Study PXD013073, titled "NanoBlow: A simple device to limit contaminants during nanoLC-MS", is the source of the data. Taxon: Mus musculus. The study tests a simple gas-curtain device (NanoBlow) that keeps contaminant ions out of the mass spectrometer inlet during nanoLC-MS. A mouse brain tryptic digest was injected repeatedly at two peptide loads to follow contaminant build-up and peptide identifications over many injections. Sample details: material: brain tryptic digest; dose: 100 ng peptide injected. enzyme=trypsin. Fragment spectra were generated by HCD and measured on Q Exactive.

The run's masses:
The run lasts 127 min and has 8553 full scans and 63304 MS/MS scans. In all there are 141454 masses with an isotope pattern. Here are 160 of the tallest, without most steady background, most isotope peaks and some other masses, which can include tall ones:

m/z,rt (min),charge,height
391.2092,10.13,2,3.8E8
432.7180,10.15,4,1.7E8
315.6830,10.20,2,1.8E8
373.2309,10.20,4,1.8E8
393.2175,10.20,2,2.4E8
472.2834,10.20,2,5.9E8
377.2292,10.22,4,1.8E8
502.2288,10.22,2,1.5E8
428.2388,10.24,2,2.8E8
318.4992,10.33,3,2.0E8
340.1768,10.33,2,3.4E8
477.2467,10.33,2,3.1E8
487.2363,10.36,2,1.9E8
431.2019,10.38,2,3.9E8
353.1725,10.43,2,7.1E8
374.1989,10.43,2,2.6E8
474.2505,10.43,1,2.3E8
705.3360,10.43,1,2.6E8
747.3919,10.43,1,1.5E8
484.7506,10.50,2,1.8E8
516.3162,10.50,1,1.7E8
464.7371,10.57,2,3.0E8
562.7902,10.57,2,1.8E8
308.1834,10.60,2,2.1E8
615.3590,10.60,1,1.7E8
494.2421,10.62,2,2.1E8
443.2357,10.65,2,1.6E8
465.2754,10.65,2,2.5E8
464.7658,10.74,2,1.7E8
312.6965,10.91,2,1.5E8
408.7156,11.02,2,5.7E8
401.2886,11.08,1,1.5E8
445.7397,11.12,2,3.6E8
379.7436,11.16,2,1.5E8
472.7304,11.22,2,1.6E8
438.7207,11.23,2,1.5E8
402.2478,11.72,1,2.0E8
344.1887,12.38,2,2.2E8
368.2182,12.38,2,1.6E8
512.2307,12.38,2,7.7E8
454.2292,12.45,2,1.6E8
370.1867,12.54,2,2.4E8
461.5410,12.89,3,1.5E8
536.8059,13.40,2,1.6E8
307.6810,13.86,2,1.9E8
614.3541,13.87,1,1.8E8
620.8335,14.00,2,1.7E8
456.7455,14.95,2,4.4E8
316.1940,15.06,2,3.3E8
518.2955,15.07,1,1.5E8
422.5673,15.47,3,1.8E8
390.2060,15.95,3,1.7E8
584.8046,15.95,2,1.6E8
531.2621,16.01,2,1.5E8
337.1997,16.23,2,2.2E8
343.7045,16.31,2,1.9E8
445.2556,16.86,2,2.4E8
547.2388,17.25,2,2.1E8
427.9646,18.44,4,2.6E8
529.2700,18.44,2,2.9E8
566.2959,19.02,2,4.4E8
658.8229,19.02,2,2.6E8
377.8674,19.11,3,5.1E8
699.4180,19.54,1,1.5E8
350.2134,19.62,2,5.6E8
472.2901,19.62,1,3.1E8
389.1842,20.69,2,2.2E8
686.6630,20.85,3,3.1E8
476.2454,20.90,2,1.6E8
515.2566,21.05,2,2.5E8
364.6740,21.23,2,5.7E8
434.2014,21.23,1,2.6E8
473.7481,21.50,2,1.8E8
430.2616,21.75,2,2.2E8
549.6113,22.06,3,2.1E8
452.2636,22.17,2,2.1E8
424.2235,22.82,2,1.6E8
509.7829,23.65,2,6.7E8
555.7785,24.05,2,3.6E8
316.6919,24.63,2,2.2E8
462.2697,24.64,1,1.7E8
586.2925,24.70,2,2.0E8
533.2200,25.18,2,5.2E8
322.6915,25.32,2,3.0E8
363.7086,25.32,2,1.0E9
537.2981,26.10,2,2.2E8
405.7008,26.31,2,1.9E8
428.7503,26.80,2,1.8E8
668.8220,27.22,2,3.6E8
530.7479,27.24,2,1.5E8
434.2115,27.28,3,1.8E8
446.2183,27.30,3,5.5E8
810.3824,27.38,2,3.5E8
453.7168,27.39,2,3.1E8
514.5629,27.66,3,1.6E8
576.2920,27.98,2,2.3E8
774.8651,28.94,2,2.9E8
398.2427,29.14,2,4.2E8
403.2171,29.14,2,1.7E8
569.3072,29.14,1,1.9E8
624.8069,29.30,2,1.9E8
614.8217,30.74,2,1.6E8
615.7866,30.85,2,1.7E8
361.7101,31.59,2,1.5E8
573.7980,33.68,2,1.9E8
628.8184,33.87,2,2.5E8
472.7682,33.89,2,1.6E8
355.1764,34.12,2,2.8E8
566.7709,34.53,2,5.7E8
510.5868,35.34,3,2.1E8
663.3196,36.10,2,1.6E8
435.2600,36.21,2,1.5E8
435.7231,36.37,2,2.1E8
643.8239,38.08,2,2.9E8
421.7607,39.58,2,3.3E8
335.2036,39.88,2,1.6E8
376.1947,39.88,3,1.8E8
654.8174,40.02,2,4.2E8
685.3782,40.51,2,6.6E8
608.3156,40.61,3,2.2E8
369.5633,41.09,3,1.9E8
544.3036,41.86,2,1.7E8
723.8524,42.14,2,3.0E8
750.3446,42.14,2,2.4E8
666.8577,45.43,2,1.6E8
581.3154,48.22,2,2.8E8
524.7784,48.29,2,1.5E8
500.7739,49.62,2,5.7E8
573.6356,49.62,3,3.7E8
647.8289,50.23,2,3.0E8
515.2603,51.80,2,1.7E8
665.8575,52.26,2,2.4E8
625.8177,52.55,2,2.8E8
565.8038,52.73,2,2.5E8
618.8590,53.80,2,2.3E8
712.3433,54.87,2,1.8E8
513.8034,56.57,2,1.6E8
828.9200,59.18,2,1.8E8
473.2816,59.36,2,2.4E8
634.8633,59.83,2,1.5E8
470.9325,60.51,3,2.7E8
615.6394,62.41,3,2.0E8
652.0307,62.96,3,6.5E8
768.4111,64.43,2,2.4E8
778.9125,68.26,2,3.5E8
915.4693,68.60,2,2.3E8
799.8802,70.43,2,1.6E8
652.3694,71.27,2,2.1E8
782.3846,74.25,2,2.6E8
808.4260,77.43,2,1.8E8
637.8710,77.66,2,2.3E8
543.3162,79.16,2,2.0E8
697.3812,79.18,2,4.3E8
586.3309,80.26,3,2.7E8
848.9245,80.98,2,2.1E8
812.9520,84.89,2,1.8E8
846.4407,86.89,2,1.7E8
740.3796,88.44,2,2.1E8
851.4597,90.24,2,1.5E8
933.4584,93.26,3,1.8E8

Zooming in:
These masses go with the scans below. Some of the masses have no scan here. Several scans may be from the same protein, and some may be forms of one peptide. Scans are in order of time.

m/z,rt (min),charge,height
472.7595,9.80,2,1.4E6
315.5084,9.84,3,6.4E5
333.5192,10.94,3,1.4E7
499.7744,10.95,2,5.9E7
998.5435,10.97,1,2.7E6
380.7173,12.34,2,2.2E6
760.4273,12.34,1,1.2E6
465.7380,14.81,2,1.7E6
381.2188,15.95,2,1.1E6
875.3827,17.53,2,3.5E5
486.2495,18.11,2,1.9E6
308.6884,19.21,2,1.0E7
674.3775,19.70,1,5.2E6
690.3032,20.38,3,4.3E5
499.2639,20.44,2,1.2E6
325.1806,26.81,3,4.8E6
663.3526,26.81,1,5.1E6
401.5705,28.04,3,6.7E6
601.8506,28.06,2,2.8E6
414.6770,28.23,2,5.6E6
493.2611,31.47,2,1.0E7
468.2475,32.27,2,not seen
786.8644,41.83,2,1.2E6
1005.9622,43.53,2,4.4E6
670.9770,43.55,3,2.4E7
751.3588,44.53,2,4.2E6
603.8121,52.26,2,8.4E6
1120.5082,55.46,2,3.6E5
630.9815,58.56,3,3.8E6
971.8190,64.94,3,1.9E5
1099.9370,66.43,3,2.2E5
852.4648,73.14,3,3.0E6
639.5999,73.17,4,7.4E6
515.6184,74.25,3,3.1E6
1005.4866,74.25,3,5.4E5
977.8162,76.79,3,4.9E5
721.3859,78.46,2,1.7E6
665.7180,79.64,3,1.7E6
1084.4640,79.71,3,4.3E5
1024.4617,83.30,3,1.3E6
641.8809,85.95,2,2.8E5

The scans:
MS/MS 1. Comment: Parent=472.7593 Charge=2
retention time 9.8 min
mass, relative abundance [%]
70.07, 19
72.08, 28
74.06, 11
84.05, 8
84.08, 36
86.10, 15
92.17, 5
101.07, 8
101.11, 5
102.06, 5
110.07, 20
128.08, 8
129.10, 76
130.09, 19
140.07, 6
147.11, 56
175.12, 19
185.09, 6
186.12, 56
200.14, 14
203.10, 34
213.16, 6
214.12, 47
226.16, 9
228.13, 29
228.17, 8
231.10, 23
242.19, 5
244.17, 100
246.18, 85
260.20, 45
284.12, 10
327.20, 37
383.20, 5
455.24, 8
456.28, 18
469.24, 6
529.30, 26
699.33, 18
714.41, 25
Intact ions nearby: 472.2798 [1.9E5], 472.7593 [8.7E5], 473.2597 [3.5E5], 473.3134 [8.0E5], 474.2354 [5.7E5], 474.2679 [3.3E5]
Fragment ions:
m/z 147.11: y1 +K
m/z 246.18: y2 +V
m/z 529.30: y5 +PAD
m/z 714.41: y7 +GK
m/z 231.10: b2 +TE
m/z 699.33: b7
m/z 129.10: y1-H2O
m/z 130.09: y1-NH3
m/z 228.17: y2-H2O
m/z 74.06: a1
m/z 203.10: a2
m/z 284.12: internal PAD
m/z 383.20: internal PADV
m/z 70.07: imm(P)
m/z 72.08: imm(V)
m/z 84.05: imm(E-H2O)
m/z 84.08: imm(K-NH3)
m/z 101.11: imm(K)
m/z 102.06: imm(E)
Candidate: TEGKPADVK - secure
Protein: Microtubule-associated protein 4 (Map4, P27546)

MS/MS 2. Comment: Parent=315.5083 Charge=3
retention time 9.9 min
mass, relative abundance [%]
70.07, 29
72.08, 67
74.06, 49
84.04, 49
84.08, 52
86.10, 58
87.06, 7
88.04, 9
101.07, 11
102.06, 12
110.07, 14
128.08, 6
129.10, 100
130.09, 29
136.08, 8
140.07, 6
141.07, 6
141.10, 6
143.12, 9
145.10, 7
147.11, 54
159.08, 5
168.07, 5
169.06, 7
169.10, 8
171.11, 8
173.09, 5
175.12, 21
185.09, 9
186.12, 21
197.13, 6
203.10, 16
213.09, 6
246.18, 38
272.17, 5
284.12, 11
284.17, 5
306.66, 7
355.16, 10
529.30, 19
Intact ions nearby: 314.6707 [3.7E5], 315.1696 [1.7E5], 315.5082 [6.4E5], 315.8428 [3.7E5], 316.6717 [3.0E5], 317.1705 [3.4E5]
Same neutral mass as scan 1, in a different charge state and at about the same time. The peaks in common include that scan's y1, y2 and y5.
Fragment ions:
m/z 147.11: y1 +K
m/z 74.06: y1^2
m/z 246.18: y2 +V
m/z 529.30: y5 +PAD
m/z 129.10: y1-H2O
m/z 130.09: y1-NH3
m/z 213.09: b2-H2O
m/z 203.10: a2
m/z 284.12: internal PAD
m/z 70.07: imm(P)
m/z 72.08: imm(V)
m/z 84.04: imm(E-H2O)
m/z 84.08: imm(K-NH3)
m/z 88.04: imm(D)
m/z 102.06: imm(E)
Candidate: TEGKPADVK - probable
Protein: Microtubule-associated protein 4 (Map4, P27546)

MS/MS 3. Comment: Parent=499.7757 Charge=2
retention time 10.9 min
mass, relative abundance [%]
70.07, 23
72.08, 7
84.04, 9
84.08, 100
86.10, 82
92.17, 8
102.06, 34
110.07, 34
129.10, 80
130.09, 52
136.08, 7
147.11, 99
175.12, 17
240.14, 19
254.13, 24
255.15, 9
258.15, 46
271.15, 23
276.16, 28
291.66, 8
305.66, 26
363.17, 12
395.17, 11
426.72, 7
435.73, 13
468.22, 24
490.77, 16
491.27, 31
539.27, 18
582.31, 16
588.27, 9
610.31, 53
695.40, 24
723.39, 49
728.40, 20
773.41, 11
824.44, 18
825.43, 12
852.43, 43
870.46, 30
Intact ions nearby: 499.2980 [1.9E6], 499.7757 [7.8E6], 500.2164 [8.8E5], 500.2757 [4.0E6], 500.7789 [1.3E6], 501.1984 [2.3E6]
Fragment ions:
m/z 147.11: y1 +K
m/z 276.16: y2 +E
m/z 728.40: y7
m/z 271.15: b2 +NR
m/z 539.27: b5 +PGN
m/z 610.31: b6 +A
m/z 305.66: b6^2
m/z 723.39: b7 +L
m/z 852.43: b8 +E
m/z 426.72: b8^2
m/z 129.10: y1-H2O
m/z 130.09: y1-NH3
m/z 258.15: y2-H2O
m/z 254.13: b2-NH3
m/z 582.31: a6
m/z 695.40: a7
m/z 824.44: a8
m/z 490.77: precursor-H2O^2
m/z 70.07: imm(P)
m/z 84.04: imm(E-H2O)
m/z 84.08: imm(K-NH3)
m/z 86.10: imm(L/I)
m/z 102.06: imm(E)
Candidate: NRPGNALEK - probable
Protein: Cytochrome b-c1 complex subunit 1, mitochondrial (Uqcrc1, Q9CZ13)

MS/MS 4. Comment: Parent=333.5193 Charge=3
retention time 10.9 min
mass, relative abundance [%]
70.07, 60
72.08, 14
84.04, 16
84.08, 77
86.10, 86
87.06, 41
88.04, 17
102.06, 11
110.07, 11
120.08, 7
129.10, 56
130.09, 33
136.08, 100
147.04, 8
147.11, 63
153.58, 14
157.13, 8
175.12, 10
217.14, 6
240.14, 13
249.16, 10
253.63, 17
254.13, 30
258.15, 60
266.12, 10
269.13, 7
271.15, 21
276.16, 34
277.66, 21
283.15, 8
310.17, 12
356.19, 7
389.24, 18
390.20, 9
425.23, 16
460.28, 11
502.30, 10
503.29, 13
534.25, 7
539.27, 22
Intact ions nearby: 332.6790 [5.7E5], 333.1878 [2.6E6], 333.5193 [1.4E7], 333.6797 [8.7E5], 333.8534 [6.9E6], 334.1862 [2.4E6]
The same neutral mass as scan 3, in a different charge state and at about the same time. Shared peaks include scan 3's b2, b5, y1 and y2.
Fragment ions:
m/z 147.11: y1 +K
m/z 276.16: y2 +E
m/z 389.24: y3 +L
m/z 460.28: y4 +A
m/z 271.15: b2 +NR
m/z 425.23: b4 +PG
m/z 539.27: b5 +N
m/z 129.10: y1-H2O
m/z 130.09: y1-NH3
m/z 258.15: y2-H2O
m/z 356.19: y7-NH3^2
m/z 254.13: b2-NH3
m/z 87.06: a1
m/z 269.13: internal PGN
m/z 70.07: imm(P)
m/z 84.04: imm(E-H2O)
m/z 84.08: imm(K-NH3)
m/z 86.10: imm(L/I)
m/z 102.06: imm(E)
Candidate: NRPGNALEK - secure
Protein: Cytochrome b-c1 complex subunit 1, mitochondrial (Uqcrc1, Q9CZ13)

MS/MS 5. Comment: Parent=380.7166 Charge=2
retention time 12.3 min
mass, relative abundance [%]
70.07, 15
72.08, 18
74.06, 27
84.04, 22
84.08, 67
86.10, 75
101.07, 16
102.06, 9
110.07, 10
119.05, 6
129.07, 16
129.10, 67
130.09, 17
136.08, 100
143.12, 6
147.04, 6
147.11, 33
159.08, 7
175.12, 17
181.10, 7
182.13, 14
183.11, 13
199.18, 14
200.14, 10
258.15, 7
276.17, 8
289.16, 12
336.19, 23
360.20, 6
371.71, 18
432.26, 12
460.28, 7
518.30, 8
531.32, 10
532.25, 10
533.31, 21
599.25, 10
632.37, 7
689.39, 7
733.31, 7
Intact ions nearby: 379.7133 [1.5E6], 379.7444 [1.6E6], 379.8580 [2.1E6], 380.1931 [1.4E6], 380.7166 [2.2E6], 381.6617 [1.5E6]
Fragment ions:
m/z 147.11: y1 +K
m/z 460.28: y4 +EAI
m/z 531.32: y5 +A
m/z 632.37: y6 +T
m/z 689.39: y7 +G
m/z 129.07: b2 +AG
m/z 129.10: y1-H2O
m/z 130.09: y1-NH3
m/z 336.19: y7-H2O^2
m/z 101.07: a2
m/z 371.71: precursor-H2O^2
m/z 74.06: imm(T)
m/z 84.04: imm(E-H2O)
m/z 84.08: imm(K-NH3)
m/z 86.10: imm(L/I)
m/z 102.06: imm(E)
Candidate: AGTAEAIK - secure
Protein: Glutamine amidotransferase-like class 1 domain-containing protein 3, mitochondrial (Gatd3, Q9D172)

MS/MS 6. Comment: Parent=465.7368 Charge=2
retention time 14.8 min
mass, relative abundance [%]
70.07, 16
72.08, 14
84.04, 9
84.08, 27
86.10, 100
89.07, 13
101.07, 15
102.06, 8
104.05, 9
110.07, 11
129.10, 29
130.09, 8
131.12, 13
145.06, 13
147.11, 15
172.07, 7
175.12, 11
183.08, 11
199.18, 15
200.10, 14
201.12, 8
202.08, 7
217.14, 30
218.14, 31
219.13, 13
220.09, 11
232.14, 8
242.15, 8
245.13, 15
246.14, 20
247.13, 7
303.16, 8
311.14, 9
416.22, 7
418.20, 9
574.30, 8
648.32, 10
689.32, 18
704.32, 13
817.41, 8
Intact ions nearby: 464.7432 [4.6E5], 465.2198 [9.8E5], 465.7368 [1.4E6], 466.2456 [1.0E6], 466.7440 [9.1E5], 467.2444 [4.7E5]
Fragment ions:
m/z 175.12: y1 +R
m/z 232.14: y2 +G
m/z 418.20: y4 +AD
m/z 183.08: b2-H2O
m/z 311.14: b3-H2O
m/z 102.06: a1
m/z 84.04: imm(E-H2O)
m/z 86.10: imm(L/I)
m/z 101.07: imm(Q)
Candidate: EAQALADGR - probable; else LQDVGNER - outside chance
Another sequence also explains some of the peaks.
Protein: Ecotropic viral integration site 5 like (Evi5l, H3BKQ3)

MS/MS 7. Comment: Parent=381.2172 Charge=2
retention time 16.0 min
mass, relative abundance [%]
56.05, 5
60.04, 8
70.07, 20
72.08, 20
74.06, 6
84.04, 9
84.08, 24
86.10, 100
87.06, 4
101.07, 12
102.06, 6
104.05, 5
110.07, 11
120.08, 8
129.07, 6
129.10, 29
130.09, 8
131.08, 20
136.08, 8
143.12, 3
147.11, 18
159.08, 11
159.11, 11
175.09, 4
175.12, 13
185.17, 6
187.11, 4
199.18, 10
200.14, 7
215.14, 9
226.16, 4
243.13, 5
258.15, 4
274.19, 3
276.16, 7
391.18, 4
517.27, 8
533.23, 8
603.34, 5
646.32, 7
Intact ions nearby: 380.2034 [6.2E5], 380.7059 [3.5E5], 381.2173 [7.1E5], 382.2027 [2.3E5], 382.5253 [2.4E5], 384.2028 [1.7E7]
Fragment ions: -
Candidate: unidentified

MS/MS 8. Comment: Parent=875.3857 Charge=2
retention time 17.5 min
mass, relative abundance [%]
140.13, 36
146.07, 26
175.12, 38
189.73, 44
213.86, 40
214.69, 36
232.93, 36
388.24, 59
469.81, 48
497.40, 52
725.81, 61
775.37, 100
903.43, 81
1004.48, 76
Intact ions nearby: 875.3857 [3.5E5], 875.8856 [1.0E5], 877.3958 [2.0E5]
Fragment ions:
m/z 175.12: y1 +R
m/z 388.24: y4 +GGV
m/z 775.37: y9
m/z 903.43: y11 +GA
m/z 1004.48: y12 +T
Candidate: EPC[Carbamidomethyl]GGTGSTGAGGGTN[Deamidated]GGVR - probable
Protein: Hyaluronan and proteoglycan link protein 4 (Hapln4, Q80WM4)

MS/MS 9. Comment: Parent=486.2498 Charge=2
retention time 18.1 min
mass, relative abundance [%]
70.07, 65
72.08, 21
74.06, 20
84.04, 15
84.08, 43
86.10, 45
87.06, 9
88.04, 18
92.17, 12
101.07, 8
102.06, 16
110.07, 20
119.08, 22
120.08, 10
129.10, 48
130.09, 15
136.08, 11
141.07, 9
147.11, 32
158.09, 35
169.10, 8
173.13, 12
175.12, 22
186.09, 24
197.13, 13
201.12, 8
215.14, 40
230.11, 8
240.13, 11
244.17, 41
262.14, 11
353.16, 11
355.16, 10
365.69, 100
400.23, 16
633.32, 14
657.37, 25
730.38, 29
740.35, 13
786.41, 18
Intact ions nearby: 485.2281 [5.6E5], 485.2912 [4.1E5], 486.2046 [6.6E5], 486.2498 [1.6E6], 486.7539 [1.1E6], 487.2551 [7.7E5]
Fragment ions:
m/z 175.12: y1 +R
m/z 400.23: y3 +PQ
m/z 657.37: y6 +GSL
m/z 786.41: y7 +E
m/z 186.09: b2 +NA
m/z 87.06: a1
m/z 158.09: a2
m/z 70.07: imm(P)
m/z 84.04: imm(E-H2O)
m/z 86.10: imm(L/I)
m/z 101.07: imm(Q)
m/z 102.06: imm(E)
Candidate: NAEGSLPQR - probable
Protein: Guanylate cyclase soluble subunit alpha-1 (Gucy1a1, Q9ERL9)

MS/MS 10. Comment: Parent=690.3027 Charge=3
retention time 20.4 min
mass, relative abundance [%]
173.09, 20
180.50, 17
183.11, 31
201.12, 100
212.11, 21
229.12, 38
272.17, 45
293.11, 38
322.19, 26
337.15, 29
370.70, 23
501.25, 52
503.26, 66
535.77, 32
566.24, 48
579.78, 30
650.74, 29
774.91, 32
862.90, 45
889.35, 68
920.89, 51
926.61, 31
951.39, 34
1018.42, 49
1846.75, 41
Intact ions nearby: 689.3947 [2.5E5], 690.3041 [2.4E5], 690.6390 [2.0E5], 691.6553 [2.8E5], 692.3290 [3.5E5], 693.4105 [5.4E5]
Fragment ions:
m/z 862.90: y15^2
m/z 229.12: b2 +DI
m/z 201.12: a2
Candidate: DIDLFGSDEEEEDKEAAR at M+1 - uncertain
Protein: Elongation factor 1-delta (Eef1d, A0A0R4J1E2), if the peptide is right

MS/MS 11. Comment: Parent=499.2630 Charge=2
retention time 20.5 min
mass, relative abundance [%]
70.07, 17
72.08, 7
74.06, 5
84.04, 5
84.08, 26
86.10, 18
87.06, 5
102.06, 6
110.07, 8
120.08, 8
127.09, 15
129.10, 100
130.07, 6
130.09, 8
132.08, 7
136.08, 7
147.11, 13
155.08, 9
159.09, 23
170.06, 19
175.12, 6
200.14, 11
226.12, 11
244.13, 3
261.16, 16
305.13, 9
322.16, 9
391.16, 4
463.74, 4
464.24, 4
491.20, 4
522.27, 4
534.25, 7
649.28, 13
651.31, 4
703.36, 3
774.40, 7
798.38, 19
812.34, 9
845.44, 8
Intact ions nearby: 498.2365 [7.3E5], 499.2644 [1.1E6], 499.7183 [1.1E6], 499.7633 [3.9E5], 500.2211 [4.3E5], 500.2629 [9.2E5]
Fragment ions:
m/z 147.11: y1 +K
m/z 261.16: y2 +N
m/z 522.27: y4 +NF
m/z 651.31: y5 +E
m/z 798.38: y6 +F
m/z 463.74: y7^2 +K
m/z 200.14: b2 +AK
m/z 129.10: y1-H2O
m/z 130.09: y1-NH3
m/z 244.13: y2-NH3
m/z 84.04: imm(E-H2O)
m/z 84.08: imm(K-NH3)
m/z 87.06: imm(N)
m/z 102.06: imm(E)
m/z 120.08: imm(F)
m/z 464.24: y7^2 13C
Candidate: AKFENFNK - secure
Protein: Neurofascin (Nfasc, Q810U3)

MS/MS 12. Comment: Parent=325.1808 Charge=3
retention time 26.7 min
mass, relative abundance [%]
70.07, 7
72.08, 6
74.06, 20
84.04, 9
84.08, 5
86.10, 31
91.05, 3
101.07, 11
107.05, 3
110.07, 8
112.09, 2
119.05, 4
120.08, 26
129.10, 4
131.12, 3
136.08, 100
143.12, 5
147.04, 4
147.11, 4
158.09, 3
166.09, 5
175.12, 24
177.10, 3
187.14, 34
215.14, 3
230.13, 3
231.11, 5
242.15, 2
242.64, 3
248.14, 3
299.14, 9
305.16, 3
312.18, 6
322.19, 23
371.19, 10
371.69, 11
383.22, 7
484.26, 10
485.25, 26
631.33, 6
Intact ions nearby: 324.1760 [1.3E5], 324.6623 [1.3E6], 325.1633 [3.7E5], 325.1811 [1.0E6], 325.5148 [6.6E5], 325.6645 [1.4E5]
Fragment ions:
m/z 175.12: y1 +R
m/z 312.18: y2 +H
m/z 383.22: y3 +A
m/z 484.26: y4 +T
m/z 242.64: y4^2
m/z 631.33: y5 +F
m/z 215.14: b2 +TL
m/z 158.09: y1-NH3
m/z 371.19: y6-H2O^2
m/z 371.69: y6-NH3^2
m/z 74.06: a1
m/z 187.14: a2
m/z 242.15: internal LQ
m/z 84.04: imm(Q-NH3)
m/z 86.10: imm(L/I)
m/z 101.07: imm(Q)
m/z 110.07: imm(H)
m/z 112.09: imm(R-NH3)
m/z 120.08: imm(F)
Candidate: TLQFTAHR - secure
Protein: ADP-ribosylation factor GTPase-activating protein 1 (Arfgap1, Q9EPJ9)

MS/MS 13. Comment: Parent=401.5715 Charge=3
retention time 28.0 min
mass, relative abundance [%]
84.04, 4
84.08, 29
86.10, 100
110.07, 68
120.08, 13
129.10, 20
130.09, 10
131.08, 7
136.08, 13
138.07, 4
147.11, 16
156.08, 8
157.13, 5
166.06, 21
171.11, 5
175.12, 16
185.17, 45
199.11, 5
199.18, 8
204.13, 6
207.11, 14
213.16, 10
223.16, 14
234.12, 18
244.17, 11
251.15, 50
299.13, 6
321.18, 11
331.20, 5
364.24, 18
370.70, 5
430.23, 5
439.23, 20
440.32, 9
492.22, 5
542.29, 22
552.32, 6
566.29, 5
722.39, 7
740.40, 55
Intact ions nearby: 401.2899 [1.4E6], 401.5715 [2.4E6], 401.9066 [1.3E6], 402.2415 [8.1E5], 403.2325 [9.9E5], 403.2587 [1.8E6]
Fragment ions:
m/z 147.11: y1 +K
m/z 244.17: y2 +P
m/z 331.20: y3 +S
m/z 542.29: y5 +PN
m/z 740.40: y7 +PT
m/z 370.70: y7^2
m/z 439.23: y8^2 +H
m/z 552.32: y10^2 +IL
m/z 213.16: b2 +VI
m/z 129.10: y1-H2O
m/z 130.09: y1-NH3
m/z 722.39: y7-H2O
m/z 430.23: y8-H2O^2
m/z 185.17: a2
m/z 171.11: internal PT-CO
m/z 199.11: internal PT
m/z 223.16: internal LH-CO
m/z 251.15: internal LH
m/z 299.13: internal PNS
m/z 364.24: internal ILH
m/z 84.08: imm(K-NH3)
m/z 86.10: imm(L/I)
m/z 110.07: imm(H)
Candidate: VILHPTPNSPK - secure
Protein: Calcium-dependent secretion activator 1 (Cadps, Q80TJ1)

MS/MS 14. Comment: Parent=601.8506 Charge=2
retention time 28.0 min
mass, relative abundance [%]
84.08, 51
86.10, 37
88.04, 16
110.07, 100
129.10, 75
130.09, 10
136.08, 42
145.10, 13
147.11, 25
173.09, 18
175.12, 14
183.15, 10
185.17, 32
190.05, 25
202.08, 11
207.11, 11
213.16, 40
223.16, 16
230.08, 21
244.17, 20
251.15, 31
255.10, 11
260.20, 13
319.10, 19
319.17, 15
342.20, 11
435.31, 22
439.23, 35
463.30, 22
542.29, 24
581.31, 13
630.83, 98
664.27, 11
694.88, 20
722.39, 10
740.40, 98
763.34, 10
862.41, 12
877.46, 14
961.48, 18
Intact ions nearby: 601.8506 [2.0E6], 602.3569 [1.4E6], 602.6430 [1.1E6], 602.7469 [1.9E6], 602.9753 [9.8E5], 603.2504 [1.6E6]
The same neutral mass as scan 13, at another charge and at about the same time. Shared peaks include scan 13's b2, y1, y2, y5, y7 and y8^2.
Fragment ions:
m/z 147.11: y1 +K
m/z 244.17: y2 +P
m/z 542.29: y5 +PNS
m/z 740.40: y7 +PT
m/z 877.46: y8 +H
m/z 439.23: y8^2
m/z 213.16: b2 +VI
m/z 463.30: b4 +LH
m/z 129.10: y1-H2O
m/z 130.09: y1-NH3
m/z 722.39: y7-H2O
m/z 185.17: a2
m/z 435.31: a4
m/z 202.08: internal NS
m/z 223.16: internal LH-CO
m/z 251.15: internal LH
m/z 84.08: imm(K-NH3)
m/z 86.10: imm(L/I)
m/z 110.07: imm(H)
Candidate: VILHPTPNSPK - secure
Protein: Calcium-dependent secretion activator 1 (Cadps, Q80TJ1)

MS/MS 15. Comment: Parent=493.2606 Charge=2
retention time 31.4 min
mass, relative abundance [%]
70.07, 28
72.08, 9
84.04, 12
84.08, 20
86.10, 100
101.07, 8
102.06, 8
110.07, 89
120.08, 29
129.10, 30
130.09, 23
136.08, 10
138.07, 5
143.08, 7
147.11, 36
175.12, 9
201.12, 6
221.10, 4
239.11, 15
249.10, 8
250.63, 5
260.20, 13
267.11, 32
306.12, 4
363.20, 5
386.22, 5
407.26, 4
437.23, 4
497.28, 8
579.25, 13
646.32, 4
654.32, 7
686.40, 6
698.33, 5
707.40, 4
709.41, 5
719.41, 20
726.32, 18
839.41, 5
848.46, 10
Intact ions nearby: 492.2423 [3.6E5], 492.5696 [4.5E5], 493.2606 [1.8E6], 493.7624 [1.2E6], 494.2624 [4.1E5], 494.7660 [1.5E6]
Fragment ions:
m/z 147.11: y1 +K
m/z 260.20: y2 +L
m/z 407.26: y3 +F
m/z 719.41: y7
m/z 848.46: y8 +E
m/z 267.11: b2 +HE
m/z 579.25: b6
m/z 726.32: b7 +F
m/z 839.41: b8 +L
m/z 129.10: y1-H2O
m/z 130.09: y1-NH3
m/z 249.10: b2-H2O
m/z 306.12: b3-H2O
m/z 239.11: a2
m/z 70.07: imm(P)
m/z 84.04: imm(E-H2O)
m/z 84.08: imm(K-NH3)
m/z 86.10: imm(L/I)
m/z 102.06: imm(E)
m/z 110.07: imm(H)
m/z 120.08: imm(F)
Candidate: HEGPSAFLK - secure
Protein: Mitochondrial glutamate carrier 1 (Slc25a22, Q9D6M3)

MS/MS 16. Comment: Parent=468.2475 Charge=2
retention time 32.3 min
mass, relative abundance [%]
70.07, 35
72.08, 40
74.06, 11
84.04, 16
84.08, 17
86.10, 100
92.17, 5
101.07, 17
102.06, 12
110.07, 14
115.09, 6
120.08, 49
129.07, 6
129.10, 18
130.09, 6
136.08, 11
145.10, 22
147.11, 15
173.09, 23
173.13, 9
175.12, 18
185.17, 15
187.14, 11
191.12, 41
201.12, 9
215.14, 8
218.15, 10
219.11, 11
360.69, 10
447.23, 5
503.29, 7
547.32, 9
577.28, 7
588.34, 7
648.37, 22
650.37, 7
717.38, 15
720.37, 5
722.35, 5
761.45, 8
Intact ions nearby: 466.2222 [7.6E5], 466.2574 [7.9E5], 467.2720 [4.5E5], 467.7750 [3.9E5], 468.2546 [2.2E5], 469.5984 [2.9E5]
Fragment ions:
m/z 147.11: y1 +K
m/z 218.15: y2 +A
m/z 588.34: y5 +QLE
m/z 717.38: y6 +E
m/z 219.11: b2 +AF
m/z 129.10: y1-H2O
m/z 130.09: y1-NH3
m/z 201.12: y2-NH3
m/z 191.12: a2
m/z 84.04: imm(E-H2O)
m/z 84.08: imm(K-NH3)
m/z 86.10: imm(L/I)
m/z 101.07: imm(Q)
m/z 102.06: imm(E)
m/z 120.08: imm(F)
Candidate: AFEQLEAK - secure
Protein: Outer kinetochore KNL1 complex subunit ZWINT (Zwint, Q9CQU5)

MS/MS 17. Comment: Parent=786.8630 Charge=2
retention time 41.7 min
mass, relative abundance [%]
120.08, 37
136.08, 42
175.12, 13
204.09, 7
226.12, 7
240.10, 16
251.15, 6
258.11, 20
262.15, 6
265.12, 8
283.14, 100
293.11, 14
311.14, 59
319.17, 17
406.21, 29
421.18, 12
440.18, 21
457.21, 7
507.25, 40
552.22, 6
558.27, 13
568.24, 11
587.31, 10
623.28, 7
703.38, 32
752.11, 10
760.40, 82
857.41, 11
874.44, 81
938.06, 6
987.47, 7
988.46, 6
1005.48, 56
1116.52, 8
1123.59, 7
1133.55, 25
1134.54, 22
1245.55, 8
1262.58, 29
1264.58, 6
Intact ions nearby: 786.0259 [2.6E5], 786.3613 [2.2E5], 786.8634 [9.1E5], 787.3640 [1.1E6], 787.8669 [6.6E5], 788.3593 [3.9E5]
Fragment ions:
m/z 175.12: y1 +R
m/z 262.15: y2 +S
m/z 319.17: y3 +G
m/z 406.21: y4 +S
m/z 507.25: y5 +T
m/z 703.38: y7 +PV
m/z 760.40: y8 +G
m/z 874.44: y9 +N
m/z 1005.48: y10 +M
m/z 1133.55: y11 +Q
m/z 1262.58: y12 +E
m/z 311.14: b2 +FY
m/z 440.18: b3 +E
m/z 568.24: b4 +Q
m/z 857.41: y9-NH3
m/z 987.47: y10-H2O
m/z 988.46: y10-NH3
m/z 1116.52: y11-NH3
m/z 558.27: y11-H2O^2
m/z 1245.55: y12-NH3
m/z 623.28: y12-NH3^2
m/z 283.14: a2
m/z 240.10: internal EQ-H2O
m/z 258.11: internal EQ
m/z 265.12: internal YE-CO
m/z 293.11: internal YE
m/z 421.18: internal YEQ
m/z 120.08: imm(F)
m/z 136.08: imm(Y)
Candidate: FYEQMNGPVTSGSR - secure
Protein: Elongation factor 1-delta (Eef1d, A0A0R4J1E2)

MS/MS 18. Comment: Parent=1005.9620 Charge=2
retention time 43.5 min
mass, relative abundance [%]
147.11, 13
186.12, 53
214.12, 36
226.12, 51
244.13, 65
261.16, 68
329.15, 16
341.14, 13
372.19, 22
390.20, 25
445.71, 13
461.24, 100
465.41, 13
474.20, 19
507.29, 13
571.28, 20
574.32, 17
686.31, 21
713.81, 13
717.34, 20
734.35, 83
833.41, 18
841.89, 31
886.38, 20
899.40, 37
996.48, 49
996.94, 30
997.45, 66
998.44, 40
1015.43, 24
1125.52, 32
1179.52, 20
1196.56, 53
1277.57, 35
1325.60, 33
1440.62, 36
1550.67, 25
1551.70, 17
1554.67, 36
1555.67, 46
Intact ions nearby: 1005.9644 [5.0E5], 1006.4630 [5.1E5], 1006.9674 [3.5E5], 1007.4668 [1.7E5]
Fragment ions:
m/z 147.11: y1 +K
m/z 261.16: y2 +N
m/z 390.20: y3 +E
m/z 461.24: y4 +A
m/z 574.32: y5 +I
m/z 734.35: y6 +C[Carbamidomethyl]
m/z 833.41: y7 +V
m/z 996.48: y8 +Y
m/z 1125.52: y9 +E
m/z 1196.56: y10 +A
m/z 1325.60: y11 +E
m/z 1440.62: y12 +D
m/z 1554.67: y13 +N
m/z 841.89: y14^2 +K
m/z 899.40: y15^2 +D
m/z 214.12: b2 +NV
m/z 329.15: b3 +D
m/z 571.28: b5 +KN
m/z 686.31: b6 +D
m/z 886.38: b8 +EA
m/z 1015.43: b9 +E
m/z 1277.57: b11 +YV
m/z 1550.67: b13 +C[Carbamidomethyl]I
m/z 244.13: y2-NH3
m/z 372.19: y3-H2O
m/z 1179.52: y10-NH3
m/z 186.12: a2
m/z 996.94: precursor-H2O^2
m/z 997.45: precursor-NH3^2
m/z 474.20: internal C[Carbamidomethyl]IAE
m/z 1555.67: y13 13C
Candidate: NVDKNDEAEYVC[Carbamidomethyl]IAENK - secure
Protein: Neural cell adhesion molecule 1 (Ncam1, P13595)

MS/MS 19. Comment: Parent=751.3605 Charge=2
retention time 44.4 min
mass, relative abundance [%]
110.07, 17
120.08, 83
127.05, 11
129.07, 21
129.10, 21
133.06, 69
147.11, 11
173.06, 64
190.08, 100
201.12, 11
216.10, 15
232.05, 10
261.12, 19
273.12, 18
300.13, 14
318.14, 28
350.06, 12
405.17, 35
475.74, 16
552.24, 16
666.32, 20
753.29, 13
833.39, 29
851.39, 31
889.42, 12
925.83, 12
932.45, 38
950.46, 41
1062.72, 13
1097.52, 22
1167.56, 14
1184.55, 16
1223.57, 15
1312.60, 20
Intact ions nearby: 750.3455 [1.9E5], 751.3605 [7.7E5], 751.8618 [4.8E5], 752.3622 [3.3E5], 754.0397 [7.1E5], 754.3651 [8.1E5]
Fragment ions:
m/z 133.06: y1 +N
m/z 190.08: y2 +G
m/z 261.12: y3 +A
m/z 318.14: y4 +G
m/z 405.17: y5 +S
m/z 552.24: y6 +F
m/z 666.32: b6
m/z 851.39: b9 +GGA
m/z 950.46: b10 +V
m/z 475.74: b10^2
m/z 1097.52: b11 +F
m/z 1184.55: b12 +S
m/z 173.06: y2-NH3
m/z 300.13: y4-H2O
m/z 833.39: b9-H2O
m/z 932.45: b10-H2O
m/z 1167.56: b12-NH3
m/z 1223.57: b13-H2O
m/z 129.07: internal GA
m/z 216.10: internal SGA
m/z 273.12: internal SGAG
m/z 110.07: imm(H)
m/z 120.08: imm(F)
Candidate: EQASHLGGAVFSGAGN - secure
Protein: Beta-synuclein (Sncb, Q91ZZ3)

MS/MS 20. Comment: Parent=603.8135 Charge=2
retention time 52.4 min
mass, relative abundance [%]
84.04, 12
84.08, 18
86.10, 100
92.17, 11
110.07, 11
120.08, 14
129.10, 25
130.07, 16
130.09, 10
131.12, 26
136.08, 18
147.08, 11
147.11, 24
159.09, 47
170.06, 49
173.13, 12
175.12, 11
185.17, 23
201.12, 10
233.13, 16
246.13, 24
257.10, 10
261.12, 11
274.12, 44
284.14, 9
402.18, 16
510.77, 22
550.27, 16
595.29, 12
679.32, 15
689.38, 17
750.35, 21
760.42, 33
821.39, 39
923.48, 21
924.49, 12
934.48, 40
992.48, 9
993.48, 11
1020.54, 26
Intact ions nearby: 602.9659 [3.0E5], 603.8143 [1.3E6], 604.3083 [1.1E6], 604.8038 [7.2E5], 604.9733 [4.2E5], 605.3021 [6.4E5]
Fragment ions:
m/z 147.11: y1 +K
m/z 689.38: y7
m/z 760.42: y8 +A
m/z 923.48: y9 +Y
m/z 1020.54: y10 +P
m/z 510.77: y10^2
m/z 284.14: b2 +WP
m/z 129.10: y1-H2O
m/z 130.09: y1-NH3
m/z 595.29: precursor-NH3^2
m/z 84.04: imm(E-H2O)
m/z 84.08: imm(K-NH3)
m/z 86.10: imm(L/I)
m/z 136.08: imm(Y)
m/z 159.09: imm(W)
Candidate: WPYAGTAEAIK - secure
Protein: Glutamine amidotransferase-like class 1 domain-containing protein 3, mitochondrial (Gatd3, Q9D172)

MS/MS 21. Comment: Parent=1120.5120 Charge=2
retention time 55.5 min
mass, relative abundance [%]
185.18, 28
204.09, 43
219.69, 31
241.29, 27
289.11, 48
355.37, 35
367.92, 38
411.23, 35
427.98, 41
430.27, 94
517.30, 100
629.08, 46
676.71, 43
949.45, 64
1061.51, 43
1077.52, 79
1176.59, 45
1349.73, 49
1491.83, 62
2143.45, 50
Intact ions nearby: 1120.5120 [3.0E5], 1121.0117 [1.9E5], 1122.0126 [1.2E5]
Fragment ions:
m/z 430.27: y4
m/z 517.30: y5 +S
m/z 949.45: y9
m/z 1077.52: y10 +Q
m/z 1176.59: y11 +V
m/z 289.11: b3 +SNS
Candidate: SNSLDDSTEDVQSMDVSPVSK - probable
Protein: MAP7 domain-containing protein 2 (Map7d2, A2AG50)

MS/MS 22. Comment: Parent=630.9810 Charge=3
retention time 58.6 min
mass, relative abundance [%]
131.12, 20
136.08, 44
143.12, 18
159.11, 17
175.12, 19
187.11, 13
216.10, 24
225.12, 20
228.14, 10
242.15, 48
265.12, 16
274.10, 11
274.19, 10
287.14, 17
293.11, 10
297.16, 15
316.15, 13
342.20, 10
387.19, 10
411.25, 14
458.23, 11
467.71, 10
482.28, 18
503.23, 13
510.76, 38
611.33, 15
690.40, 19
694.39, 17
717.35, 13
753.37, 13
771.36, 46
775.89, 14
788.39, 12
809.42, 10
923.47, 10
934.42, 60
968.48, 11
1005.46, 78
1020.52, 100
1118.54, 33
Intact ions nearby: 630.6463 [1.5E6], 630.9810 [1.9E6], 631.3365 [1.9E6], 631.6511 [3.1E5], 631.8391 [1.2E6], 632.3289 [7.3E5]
Fragment ions:
m/z 175.12: y1 +R
m/z 274.19: y2 +V
m/z 411.25: y3 +H
m/z 482.28: y4 +A
m/z 611.33: y5 +E
m/z 771.36: y6 +C[Carbamidomethyl]
m/z 934.42: y7 +Y
m/z 467.71: y7^2
m/z 1005.46: y8 +A
m/z 503.23: y8^2
m/z 1118.54: y9 +L
m/z 717.35: y12^2 +SDL
m/z 788.39: y14^2 +AA
m/z 187.11: b2 +VS
m/z 297.16: b3-H2O
m/z 159.11: a2
m/z 216.10: internal SQ
m/z 287.14: internal SQA
m/z 316.15: internal SDL
m/z 342.20: internal DLL
m/z 387.19: internal ASDL
m/z 136.08: imm(Y)
Candidate: VSQAASDLLAYC[Carbamidomethyl]EAHVR at M+1 - uncertain; else VSQ[Deamidated]AASDLLAYC[Carbamidomethyl]EAHVR - outside chance
A deamidated peptide is hard to tell from a heavier isotope of the unmodified one.
Protein: Guanine nucleotide-binding protein G(I)/G(S)/G(O) subunit gamma-4 (Gng4, P50153)

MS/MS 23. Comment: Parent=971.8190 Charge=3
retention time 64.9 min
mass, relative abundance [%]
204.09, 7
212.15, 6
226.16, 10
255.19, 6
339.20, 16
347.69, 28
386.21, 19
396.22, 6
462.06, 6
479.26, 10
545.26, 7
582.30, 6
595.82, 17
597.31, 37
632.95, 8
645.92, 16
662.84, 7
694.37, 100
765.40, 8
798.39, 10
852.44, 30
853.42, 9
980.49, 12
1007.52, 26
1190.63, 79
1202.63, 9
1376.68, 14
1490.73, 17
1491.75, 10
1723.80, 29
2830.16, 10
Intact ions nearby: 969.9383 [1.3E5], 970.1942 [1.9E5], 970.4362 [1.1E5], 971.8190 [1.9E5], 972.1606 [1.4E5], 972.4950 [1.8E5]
Fragment ions:
m/z 386.21: y3 +PNR
m/z 597.31: y5 +PN
m/z 694.37: y6 +P
m/z 347.69: y6^2
m/z 765.40: y7 +A
m/z 852.44: y8 +S
m/z 980.49: y9 +Q
m/z 1190.63: y11 +PL
m/z 595.82: y11^2
m/z 1376.68: y13 +GE
m/z 1490.73: y14 +N
m/z 582.30: b6
m/z 1007.52: b10
m/z 662.84: b12^2 +WM
m/z 1723.80: b16
m/z 853.42: b16-H2O^2
m/z 226.16: internal PK
m/z 339.20: internal PLQ
Candidate: ANGNPKPTVQWMVNGEPLQSAPPNPNR - probable
Protein: Neurofascin (Nfasc, Q810U3)

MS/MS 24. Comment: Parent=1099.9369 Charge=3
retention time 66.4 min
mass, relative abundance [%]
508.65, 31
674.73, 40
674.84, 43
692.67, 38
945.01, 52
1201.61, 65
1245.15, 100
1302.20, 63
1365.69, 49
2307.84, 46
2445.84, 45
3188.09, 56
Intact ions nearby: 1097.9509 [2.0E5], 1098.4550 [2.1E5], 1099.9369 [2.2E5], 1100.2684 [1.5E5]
Fragment ions:
m/z 945.01: y18^2
m/z 1201.61: y24^2
m/z 1245.15: y25^2 +S
m/z 1365.69: y27^2 +QL
Candidate: ILAAQAQLSAQGGAQ[Deamidated]PSVEAPAPPRPTATQLTR - outside chance; else ILAAQAQLSAQ[Deamidated]GGAQPSVEAPAPPRPTATQLTR - outside chance
The doubt is over which residue is modified.
Protein: Mitochondrial glutamate carrier 1 (Slc25a22, Q9D6M3), if the peptide is right

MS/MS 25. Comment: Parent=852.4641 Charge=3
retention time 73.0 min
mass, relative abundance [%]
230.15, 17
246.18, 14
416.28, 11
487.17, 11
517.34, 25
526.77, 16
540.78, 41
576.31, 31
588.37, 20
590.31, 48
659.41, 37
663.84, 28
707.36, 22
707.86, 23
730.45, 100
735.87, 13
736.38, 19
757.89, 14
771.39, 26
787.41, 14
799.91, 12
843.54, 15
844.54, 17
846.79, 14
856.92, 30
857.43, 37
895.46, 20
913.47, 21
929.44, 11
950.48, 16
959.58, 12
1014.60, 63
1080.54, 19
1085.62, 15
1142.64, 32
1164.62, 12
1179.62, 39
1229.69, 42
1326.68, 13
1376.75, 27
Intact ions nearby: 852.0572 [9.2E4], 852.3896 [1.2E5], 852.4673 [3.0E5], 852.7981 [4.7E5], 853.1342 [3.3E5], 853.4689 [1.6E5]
Fragment ions:
m/z 246.18: y2 +VK
m/z 416.28: y4 +GL
m/z 517.34: y5 +T
m/z 588.37: y6 +A
m/z 659.41: y7 +A
m/z 730.45: y8 +A
m/z 843.54: y9 +I
m/z 1014.60: y11 +GN
m/z 1085.62: y12 +A
m/z 1142.64: y13 +G
m/z 1229.69: y14 +S
m/z 1376.75: y15 +F
m/z 230.15: b2 +TK
m/z 895.46: b8
m/z 1080.54: b11 +GGA
m/z 540.78: b11^2
m/z 1179.62: b12 +V
m/z 590.31: b12^2
m/z 1326.68: b13 +F
m/z 663.84: b13^2
m/z 707.36: b14^2 +S
m/z 735.87: b15^2 +G
m/z 771.39: b16^2 +A
m/z 799.91: b17^2 +G
m/z 856.92: b18^2 +N
m/z 913.47: b19^2 +I
m/z 846.79: precursor-NH3^3
m/z 707.86: b14^2 13C
m/z 736.38: b15^2 13C
m/z 857.43: b18^2 13C
Candidate: TKEQASHLGGAVFSGAGNIAAATGLVK - secure
Protein: Beta-synuclein (Sncb, Q91ZZ3)

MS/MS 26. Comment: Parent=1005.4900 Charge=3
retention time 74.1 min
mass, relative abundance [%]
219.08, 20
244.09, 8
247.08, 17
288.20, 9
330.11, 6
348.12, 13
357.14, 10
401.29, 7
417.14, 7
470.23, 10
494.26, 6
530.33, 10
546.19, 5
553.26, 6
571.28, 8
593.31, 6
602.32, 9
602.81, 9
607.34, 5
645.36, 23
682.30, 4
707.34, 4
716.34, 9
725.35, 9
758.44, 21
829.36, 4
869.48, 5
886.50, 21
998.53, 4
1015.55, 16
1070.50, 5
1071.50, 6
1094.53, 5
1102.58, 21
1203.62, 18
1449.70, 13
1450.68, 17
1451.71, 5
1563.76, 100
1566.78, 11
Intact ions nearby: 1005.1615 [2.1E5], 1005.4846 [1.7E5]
Fragment ions: -
Candidate: unassigned

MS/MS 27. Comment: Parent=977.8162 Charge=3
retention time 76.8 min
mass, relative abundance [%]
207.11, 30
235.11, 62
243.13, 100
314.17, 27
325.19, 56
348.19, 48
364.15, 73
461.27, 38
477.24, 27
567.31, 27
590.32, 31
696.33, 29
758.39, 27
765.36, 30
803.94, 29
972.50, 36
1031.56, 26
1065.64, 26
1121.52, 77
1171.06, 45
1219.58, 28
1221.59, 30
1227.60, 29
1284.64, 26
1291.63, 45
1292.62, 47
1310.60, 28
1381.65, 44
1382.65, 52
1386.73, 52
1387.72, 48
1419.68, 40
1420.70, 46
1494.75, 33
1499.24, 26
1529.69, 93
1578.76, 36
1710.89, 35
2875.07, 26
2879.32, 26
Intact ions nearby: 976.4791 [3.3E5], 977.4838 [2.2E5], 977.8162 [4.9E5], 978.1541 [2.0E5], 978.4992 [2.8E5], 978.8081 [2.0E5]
Fragment ions:
m/z 1529.69: y12
m/z 765.36: y12^2
m/z 1121.52: y19^2
m/z 1171.06: y20^2 +V
m/z 1227.60: y21^2 +L
m/z 235.11: b2 +YA
m/z 364.15: b3 +E
m/z 477.24: b4 +L
m/z 590.32: b5 +L
m/z 207.11: a2
m/z 314.17: internal AEL
Candidate: YAELLVSQGVVNQPEYEEEISKYDK at M+1 - probable
Protein: 2-oxoglutarate dehydrogenase complex component E1 (Ogdh, Q60597)

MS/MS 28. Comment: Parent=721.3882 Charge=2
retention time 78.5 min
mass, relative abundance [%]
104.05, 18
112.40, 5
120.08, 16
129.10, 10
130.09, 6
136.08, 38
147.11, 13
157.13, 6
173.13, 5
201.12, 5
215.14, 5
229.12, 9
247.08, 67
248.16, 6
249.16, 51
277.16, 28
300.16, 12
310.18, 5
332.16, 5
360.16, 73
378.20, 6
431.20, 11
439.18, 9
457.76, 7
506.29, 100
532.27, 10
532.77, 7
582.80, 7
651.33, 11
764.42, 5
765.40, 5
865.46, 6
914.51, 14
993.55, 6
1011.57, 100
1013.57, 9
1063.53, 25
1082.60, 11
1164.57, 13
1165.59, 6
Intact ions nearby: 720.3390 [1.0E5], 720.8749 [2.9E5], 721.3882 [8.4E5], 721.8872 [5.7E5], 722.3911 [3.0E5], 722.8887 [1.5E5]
Fragment ions:
m/z 147.11: y1 +K
m/z 248.16: y2 +T
m/z 457.76: y8^2
m/z 1011.57: y9 +P
m/z 506.29: y9^2
m/z 1082.60: y10 +A
m/z 247.08: b2 +MD
m/z 360.16: b3 +L
m/z 431.20: b4 +A
m/z 129.10: y1-H2O
m/z 130.09: y1-NH3
m/z 332.16: a3
m/z 201.12: internal DL-CO
m/z 215.14: internal LT
m/z 229.12: internal DL
m/z 300.16: internal DLA
m/z 439.18: internal PPED
m/z 651.33: internal PPEDVL
m/z 104.05: imm(M)
Candidate: MDLAPPEDVLLTK - secure
Protein: Microtubule-associated protein 4 (Map4, P27546)

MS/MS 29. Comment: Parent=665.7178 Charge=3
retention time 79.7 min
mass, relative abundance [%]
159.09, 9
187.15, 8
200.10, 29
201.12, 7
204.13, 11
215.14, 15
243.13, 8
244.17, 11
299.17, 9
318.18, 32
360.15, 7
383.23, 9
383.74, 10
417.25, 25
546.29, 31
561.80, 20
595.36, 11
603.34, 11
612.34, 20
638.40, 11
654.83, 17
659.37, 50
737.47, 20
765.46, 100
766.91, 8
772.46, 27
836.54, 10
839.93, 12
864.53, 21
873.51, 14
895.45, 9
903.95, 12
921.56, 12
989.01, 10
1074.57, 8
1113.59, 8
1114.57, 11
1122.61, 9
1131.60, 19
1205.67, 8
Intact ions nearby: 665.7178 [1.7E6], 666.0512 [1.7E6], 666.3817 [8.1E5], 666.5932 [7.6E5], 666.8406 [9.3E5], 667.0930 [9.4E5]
Fragment ions:
m/z 204.13: y2 +GK
m/z 318.18: y3 +N
m/z 417.25: y4 +V
m/z 546.29: y5 +E
m/z 659.37: y6 +I
m/z 772.46: y7 +I
m/z 873.51: y8 +T
m/z 1074.57: y10 +SN
m/z 1131.60: y11 +G
m/z 595.36: b5
m/z 765.46: b7 +AV
m/z 383.23: b7^2
m/z 864.53: b8 +V
m/z 921.56: b9 +G
m/z 1122.61: b11 +SN
m/z 612.34: b12^2 +T
m/z 1113.59: y11-H2O
m/z 1114.57: y11-NH3
m/z 1205.67: b12-H2O
m/z 603.34: b12-H2O^2
m/z 737.47: a7
m/z 836.54: a8
m/z 187.15: internal TI-CO
m/z 215.14: internal TI
m/z 243.13: internal IE
m/z 360.15: internal GSNT
Candidate: DRLPLAVVGSNTIIEVNGK - secure
Protein: Septin-7 (Septin7, O55131)

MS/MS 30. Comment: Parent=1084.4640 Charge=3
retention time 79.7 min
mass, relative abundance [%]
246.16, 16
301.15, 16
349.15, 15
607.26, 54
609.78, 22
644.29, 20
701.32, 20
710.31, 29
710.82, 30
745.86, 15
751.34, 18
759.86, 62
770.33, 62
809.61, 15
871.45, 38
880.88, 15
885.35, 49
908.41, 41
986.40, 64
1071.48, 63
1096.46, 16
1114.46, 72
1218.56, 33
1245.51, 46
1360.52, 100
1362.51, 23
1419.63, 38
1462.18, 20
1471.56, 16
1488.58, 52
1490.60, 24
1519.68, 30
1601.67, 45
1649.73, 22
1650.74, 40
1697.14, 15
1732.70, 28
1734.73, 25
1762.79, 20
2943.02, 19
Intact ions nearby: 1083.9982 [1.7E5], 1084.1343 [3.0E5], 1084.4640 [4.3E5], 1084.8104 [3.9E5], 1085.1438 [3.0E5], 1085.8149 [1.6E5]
Fragment ions:
m/z 246.16: y2 +AR
m/z 607.26: y5 +SC[Carbamidomethyl]N
m/z 770.33: y6 +Y
m/z 885.35: y7 +D
m/z 986.40: y8 +T
m/z 1114.46: y9 +Q
m/z 1245.51: y10 +M
m/z 1360.52: y11 +D
m/z 1488.58: y12 +Q
m/z 1601.67: y13 +L
m/z 1732.70: y14 +M
m/z 908.41: b9
m/z 1071.48: b10 +Y
m/z 1218.56: b11 +F
m/z 609.78: b11^2
m/z 1419.63: b13 +SN
m/z 710.31: b13^2
m/z 759.86: b14^2 +V
m/z 1649.73: b15 +M
m/z 1762.79: b16 +L
m/z 1096.46: y9-H2O
m/z 1471.56: y12-NH3
m/z 644.29: b12-H2O^2
m/z 701.32: b13-H2O^2
m/z 751.34: b14-NH3^2
m/z 301.15: internal SNV
m/z 349.15: internal FSN
m/z 1650.74: b15 13C
Candidate: VSQGHNGDLYFSNVMLQDMQTDYSC[Carbamidomethyl]NAR at M+1 - probable
Protein: Neurofascin (Nfasc, Q810U3)

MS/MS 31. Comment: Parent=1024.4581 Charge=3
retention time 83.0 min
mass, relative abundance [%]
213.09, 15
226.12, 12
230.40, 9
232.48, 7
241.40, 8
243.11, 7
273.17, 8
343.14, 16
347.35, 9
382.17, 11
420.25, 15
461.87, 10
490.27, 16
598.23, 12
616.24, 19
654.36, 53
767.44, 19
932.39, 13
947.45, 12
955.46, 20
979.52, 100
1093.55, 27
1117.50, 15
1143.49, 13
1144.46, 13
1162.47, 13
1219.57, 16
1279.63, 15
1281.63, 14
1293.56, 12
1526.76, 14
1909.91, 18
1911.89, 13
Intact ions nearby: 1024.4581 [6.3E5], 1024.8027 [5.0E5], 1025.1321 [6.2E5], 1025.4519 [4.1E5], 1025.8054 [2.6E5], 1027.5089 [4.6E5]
Fragment ions:
m/z 420.25: y4
m/z 654.36: y6 +PH
m/z 767.44: y7 +L
m/z 979.52: y9 +PD
m/z 490.27: y9^2
m/z 1093.55: y10 +N
m/z 1279.63: y11 +W
m/z 1909.91: y16
m/z 955.46: y16^2
m/z 1219.57: y20^2
m/z 1162.47: b11
m/z 616.24: b7-H2O
m/z 1144.46: b11-H2O
m/z 213.09: internal PD
m/z 226.12: internal PQ
m/z 343.14: internal PMN
Candidate: STSGPGM[Oxidation]PMNWPQFEEWNPDLPHTTAK - probable
Protein: Protein kinase C and casein kinase substrate in neurons protein 1 (Pacsin1, Q61644)

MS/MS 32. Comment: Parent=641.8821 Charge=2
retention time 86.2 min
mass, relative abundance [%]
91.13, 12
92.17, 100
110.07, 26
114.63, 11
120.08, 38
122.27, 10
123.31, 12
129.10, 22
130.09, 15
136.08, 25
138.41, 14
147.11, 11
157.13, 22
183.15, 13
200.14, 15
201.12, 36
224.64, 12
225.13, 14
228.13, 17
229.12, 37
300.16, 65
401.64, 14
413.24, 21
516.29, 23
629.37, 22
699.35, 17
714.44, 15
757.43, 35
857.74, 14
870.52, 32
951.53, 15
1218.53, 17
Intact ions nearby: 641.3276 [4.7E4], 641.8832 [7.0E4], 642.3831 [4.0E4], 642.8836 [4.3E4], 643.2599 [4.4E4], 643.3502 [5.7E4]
Fragment ions:
m/z 516.29: y5
m/z 629.37: y6 +L
m/z 757.43: y7 +Q
m/z 870.52: y8 +L
m/z 229.12: b2 +DL
m/z 300.16: b3 +A
m/z 413.24: b4 +I
m/z 201.12: a2
Candidate: DLAILQLGNGIR - secure
Protein: Guanylate cyclase soluble subunit alpha-1 (Gucy1a1, Q9ERL9)

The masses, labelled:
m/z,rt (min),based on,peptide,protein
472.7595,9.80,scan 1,TEGKPADVK,Map4
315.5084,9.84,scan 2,TEGKPADVK,Map4
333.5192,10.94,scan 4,NRPGNALEK,Uqcrc1
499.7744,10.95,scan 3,NRPGNALEK,Uqcrc1
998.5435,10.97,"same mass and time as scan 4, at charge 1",NRPGNALEK,Uqcrc1
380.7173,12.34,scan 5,AGTAEAIK,Gatd3
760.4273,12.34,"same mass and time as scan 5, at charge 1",AGTAEAIK,Gatd3
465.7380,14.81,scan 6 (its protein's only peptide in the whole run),EAQALADGR,Evi5l (rests on one peptide)
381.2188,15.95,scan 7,unlabelled,-
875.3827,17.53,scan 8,EPC[Carbamidomethyl]GGTGSTGAGGGTN[Deamidated]GGVR,Hapln4
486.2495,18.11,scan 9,NAEGSLPQR,Gucy1a1
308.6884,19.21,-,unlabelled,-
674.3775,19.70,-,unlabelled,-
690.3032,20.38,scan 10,DIDLFGSDEEEEDKEAAR at M+1 (uncertain),"Eef1d, if the peptide is right"
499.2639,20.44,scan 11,AKFENFNK,Nfasc
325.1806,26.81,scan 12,TLQFTAHR,Arfgap1
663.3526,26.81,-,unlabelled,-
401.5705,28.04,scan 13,VILHPTPNSPK,Cadps
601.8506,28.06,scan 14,VILHPTPNSPK,Cadps
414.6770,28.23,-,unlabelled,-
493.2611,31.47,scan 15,HEGPSAFLK,Slc25a22
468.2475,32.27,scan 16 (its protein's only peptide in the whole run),AFEQLEAK,Zwint (rests on one peptide)
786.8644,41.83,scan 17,FYEQMNGPVTSGSR,Eef1d
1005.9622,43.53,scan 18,NVDKNDEAEYVC[Carbamidomethyl]IAENK,Ncam1
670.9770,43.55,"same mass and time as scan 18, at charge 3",NVDKNDEAEYVC[Carbamidomethyl]IAENK,Ncam1
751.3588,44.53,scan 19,EQASHLGGAVFSGAGN,Sncb
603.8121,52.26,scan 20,WPYAGTAEAIK,Gatd3
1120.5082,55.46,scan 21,SNSLDDSTEDVQSMDVSPVSK,Map7d2
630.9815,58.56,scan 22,VSQAASDLLAYC[Carbamidomethyl]EAHVR at M+1 (uncertain),Gng4
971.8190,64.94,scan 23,ANGNPKPTVQWMVNGEPLQSAPPNPNR,Nfasc
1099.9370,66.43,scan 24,ILAAQAQLSAQGGAQ[Deamidated]PSVEAPAPPRPTATQLTR (only a guess),"Slc25a22, if the peptide is right"
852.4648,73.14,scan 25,TKEQASHLGGAVFSGAGNIAAATGLVK,Sncb
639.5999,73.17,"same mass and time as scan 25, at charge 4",TKEQASHLGGAVFSGAGNIAAATGLVK,Sncb
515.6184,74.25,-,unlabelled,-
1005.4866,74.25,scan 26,unlabelled,-
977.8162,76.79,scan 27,YAELLVSQGVVNQPEYEEEISKYDK at M+1,Ogdh
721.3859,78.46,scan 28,MDLAPPEDVLLTK,Map4
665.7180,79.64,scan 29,DRLPLAVVGSNTIIEVNGK,Septin7
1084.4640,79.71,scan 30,VSQGHNGDLYFSNVMLQDMQTDYSC[Carbamidomethyl]NAR at M+1,Nfasc
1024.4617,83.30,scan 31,STSGPGM[Oxidation]PMNWPQFEEWNPDLPHTTAK,Pacsin1
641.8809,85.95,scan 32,DLAILQLGNGIR,Gucy1a1

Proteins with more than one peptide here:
- Scans 1, 2 and 28: 2 peptides of Microtubule-associated protein 4 (Map4, P27546). These scans cover residues 357-369 and 812-820 of its 1125 residues.
- Scans 5 and 20: 2 peptides of Glutamine amidotransferase-like class 1 domain-containing protein 3, mitochondrial (Gatd3, Q9D172). These scans cover residues 202-212 of its 266 residues.
- Scans 9 and 32: 2 peptides of Guanylate cyclase soluble subunit alpha-1 (Gucy1a1, Q9ERL9). These scans cover residues 54-62 and 295-306 of its 691 residues.
- Scans 11, 23 and 30: 3 peptides of Neurofascin (Nfasc, Q810U3). These scans cover residues 189-216, 292-299 and 360-386 of its 1240 residues.
- Scans 19 and 25: 2 peptides of Beta-synuclein (Sncb, Q91ZZ3). These scans cover residues 58-84 of its 133 residues.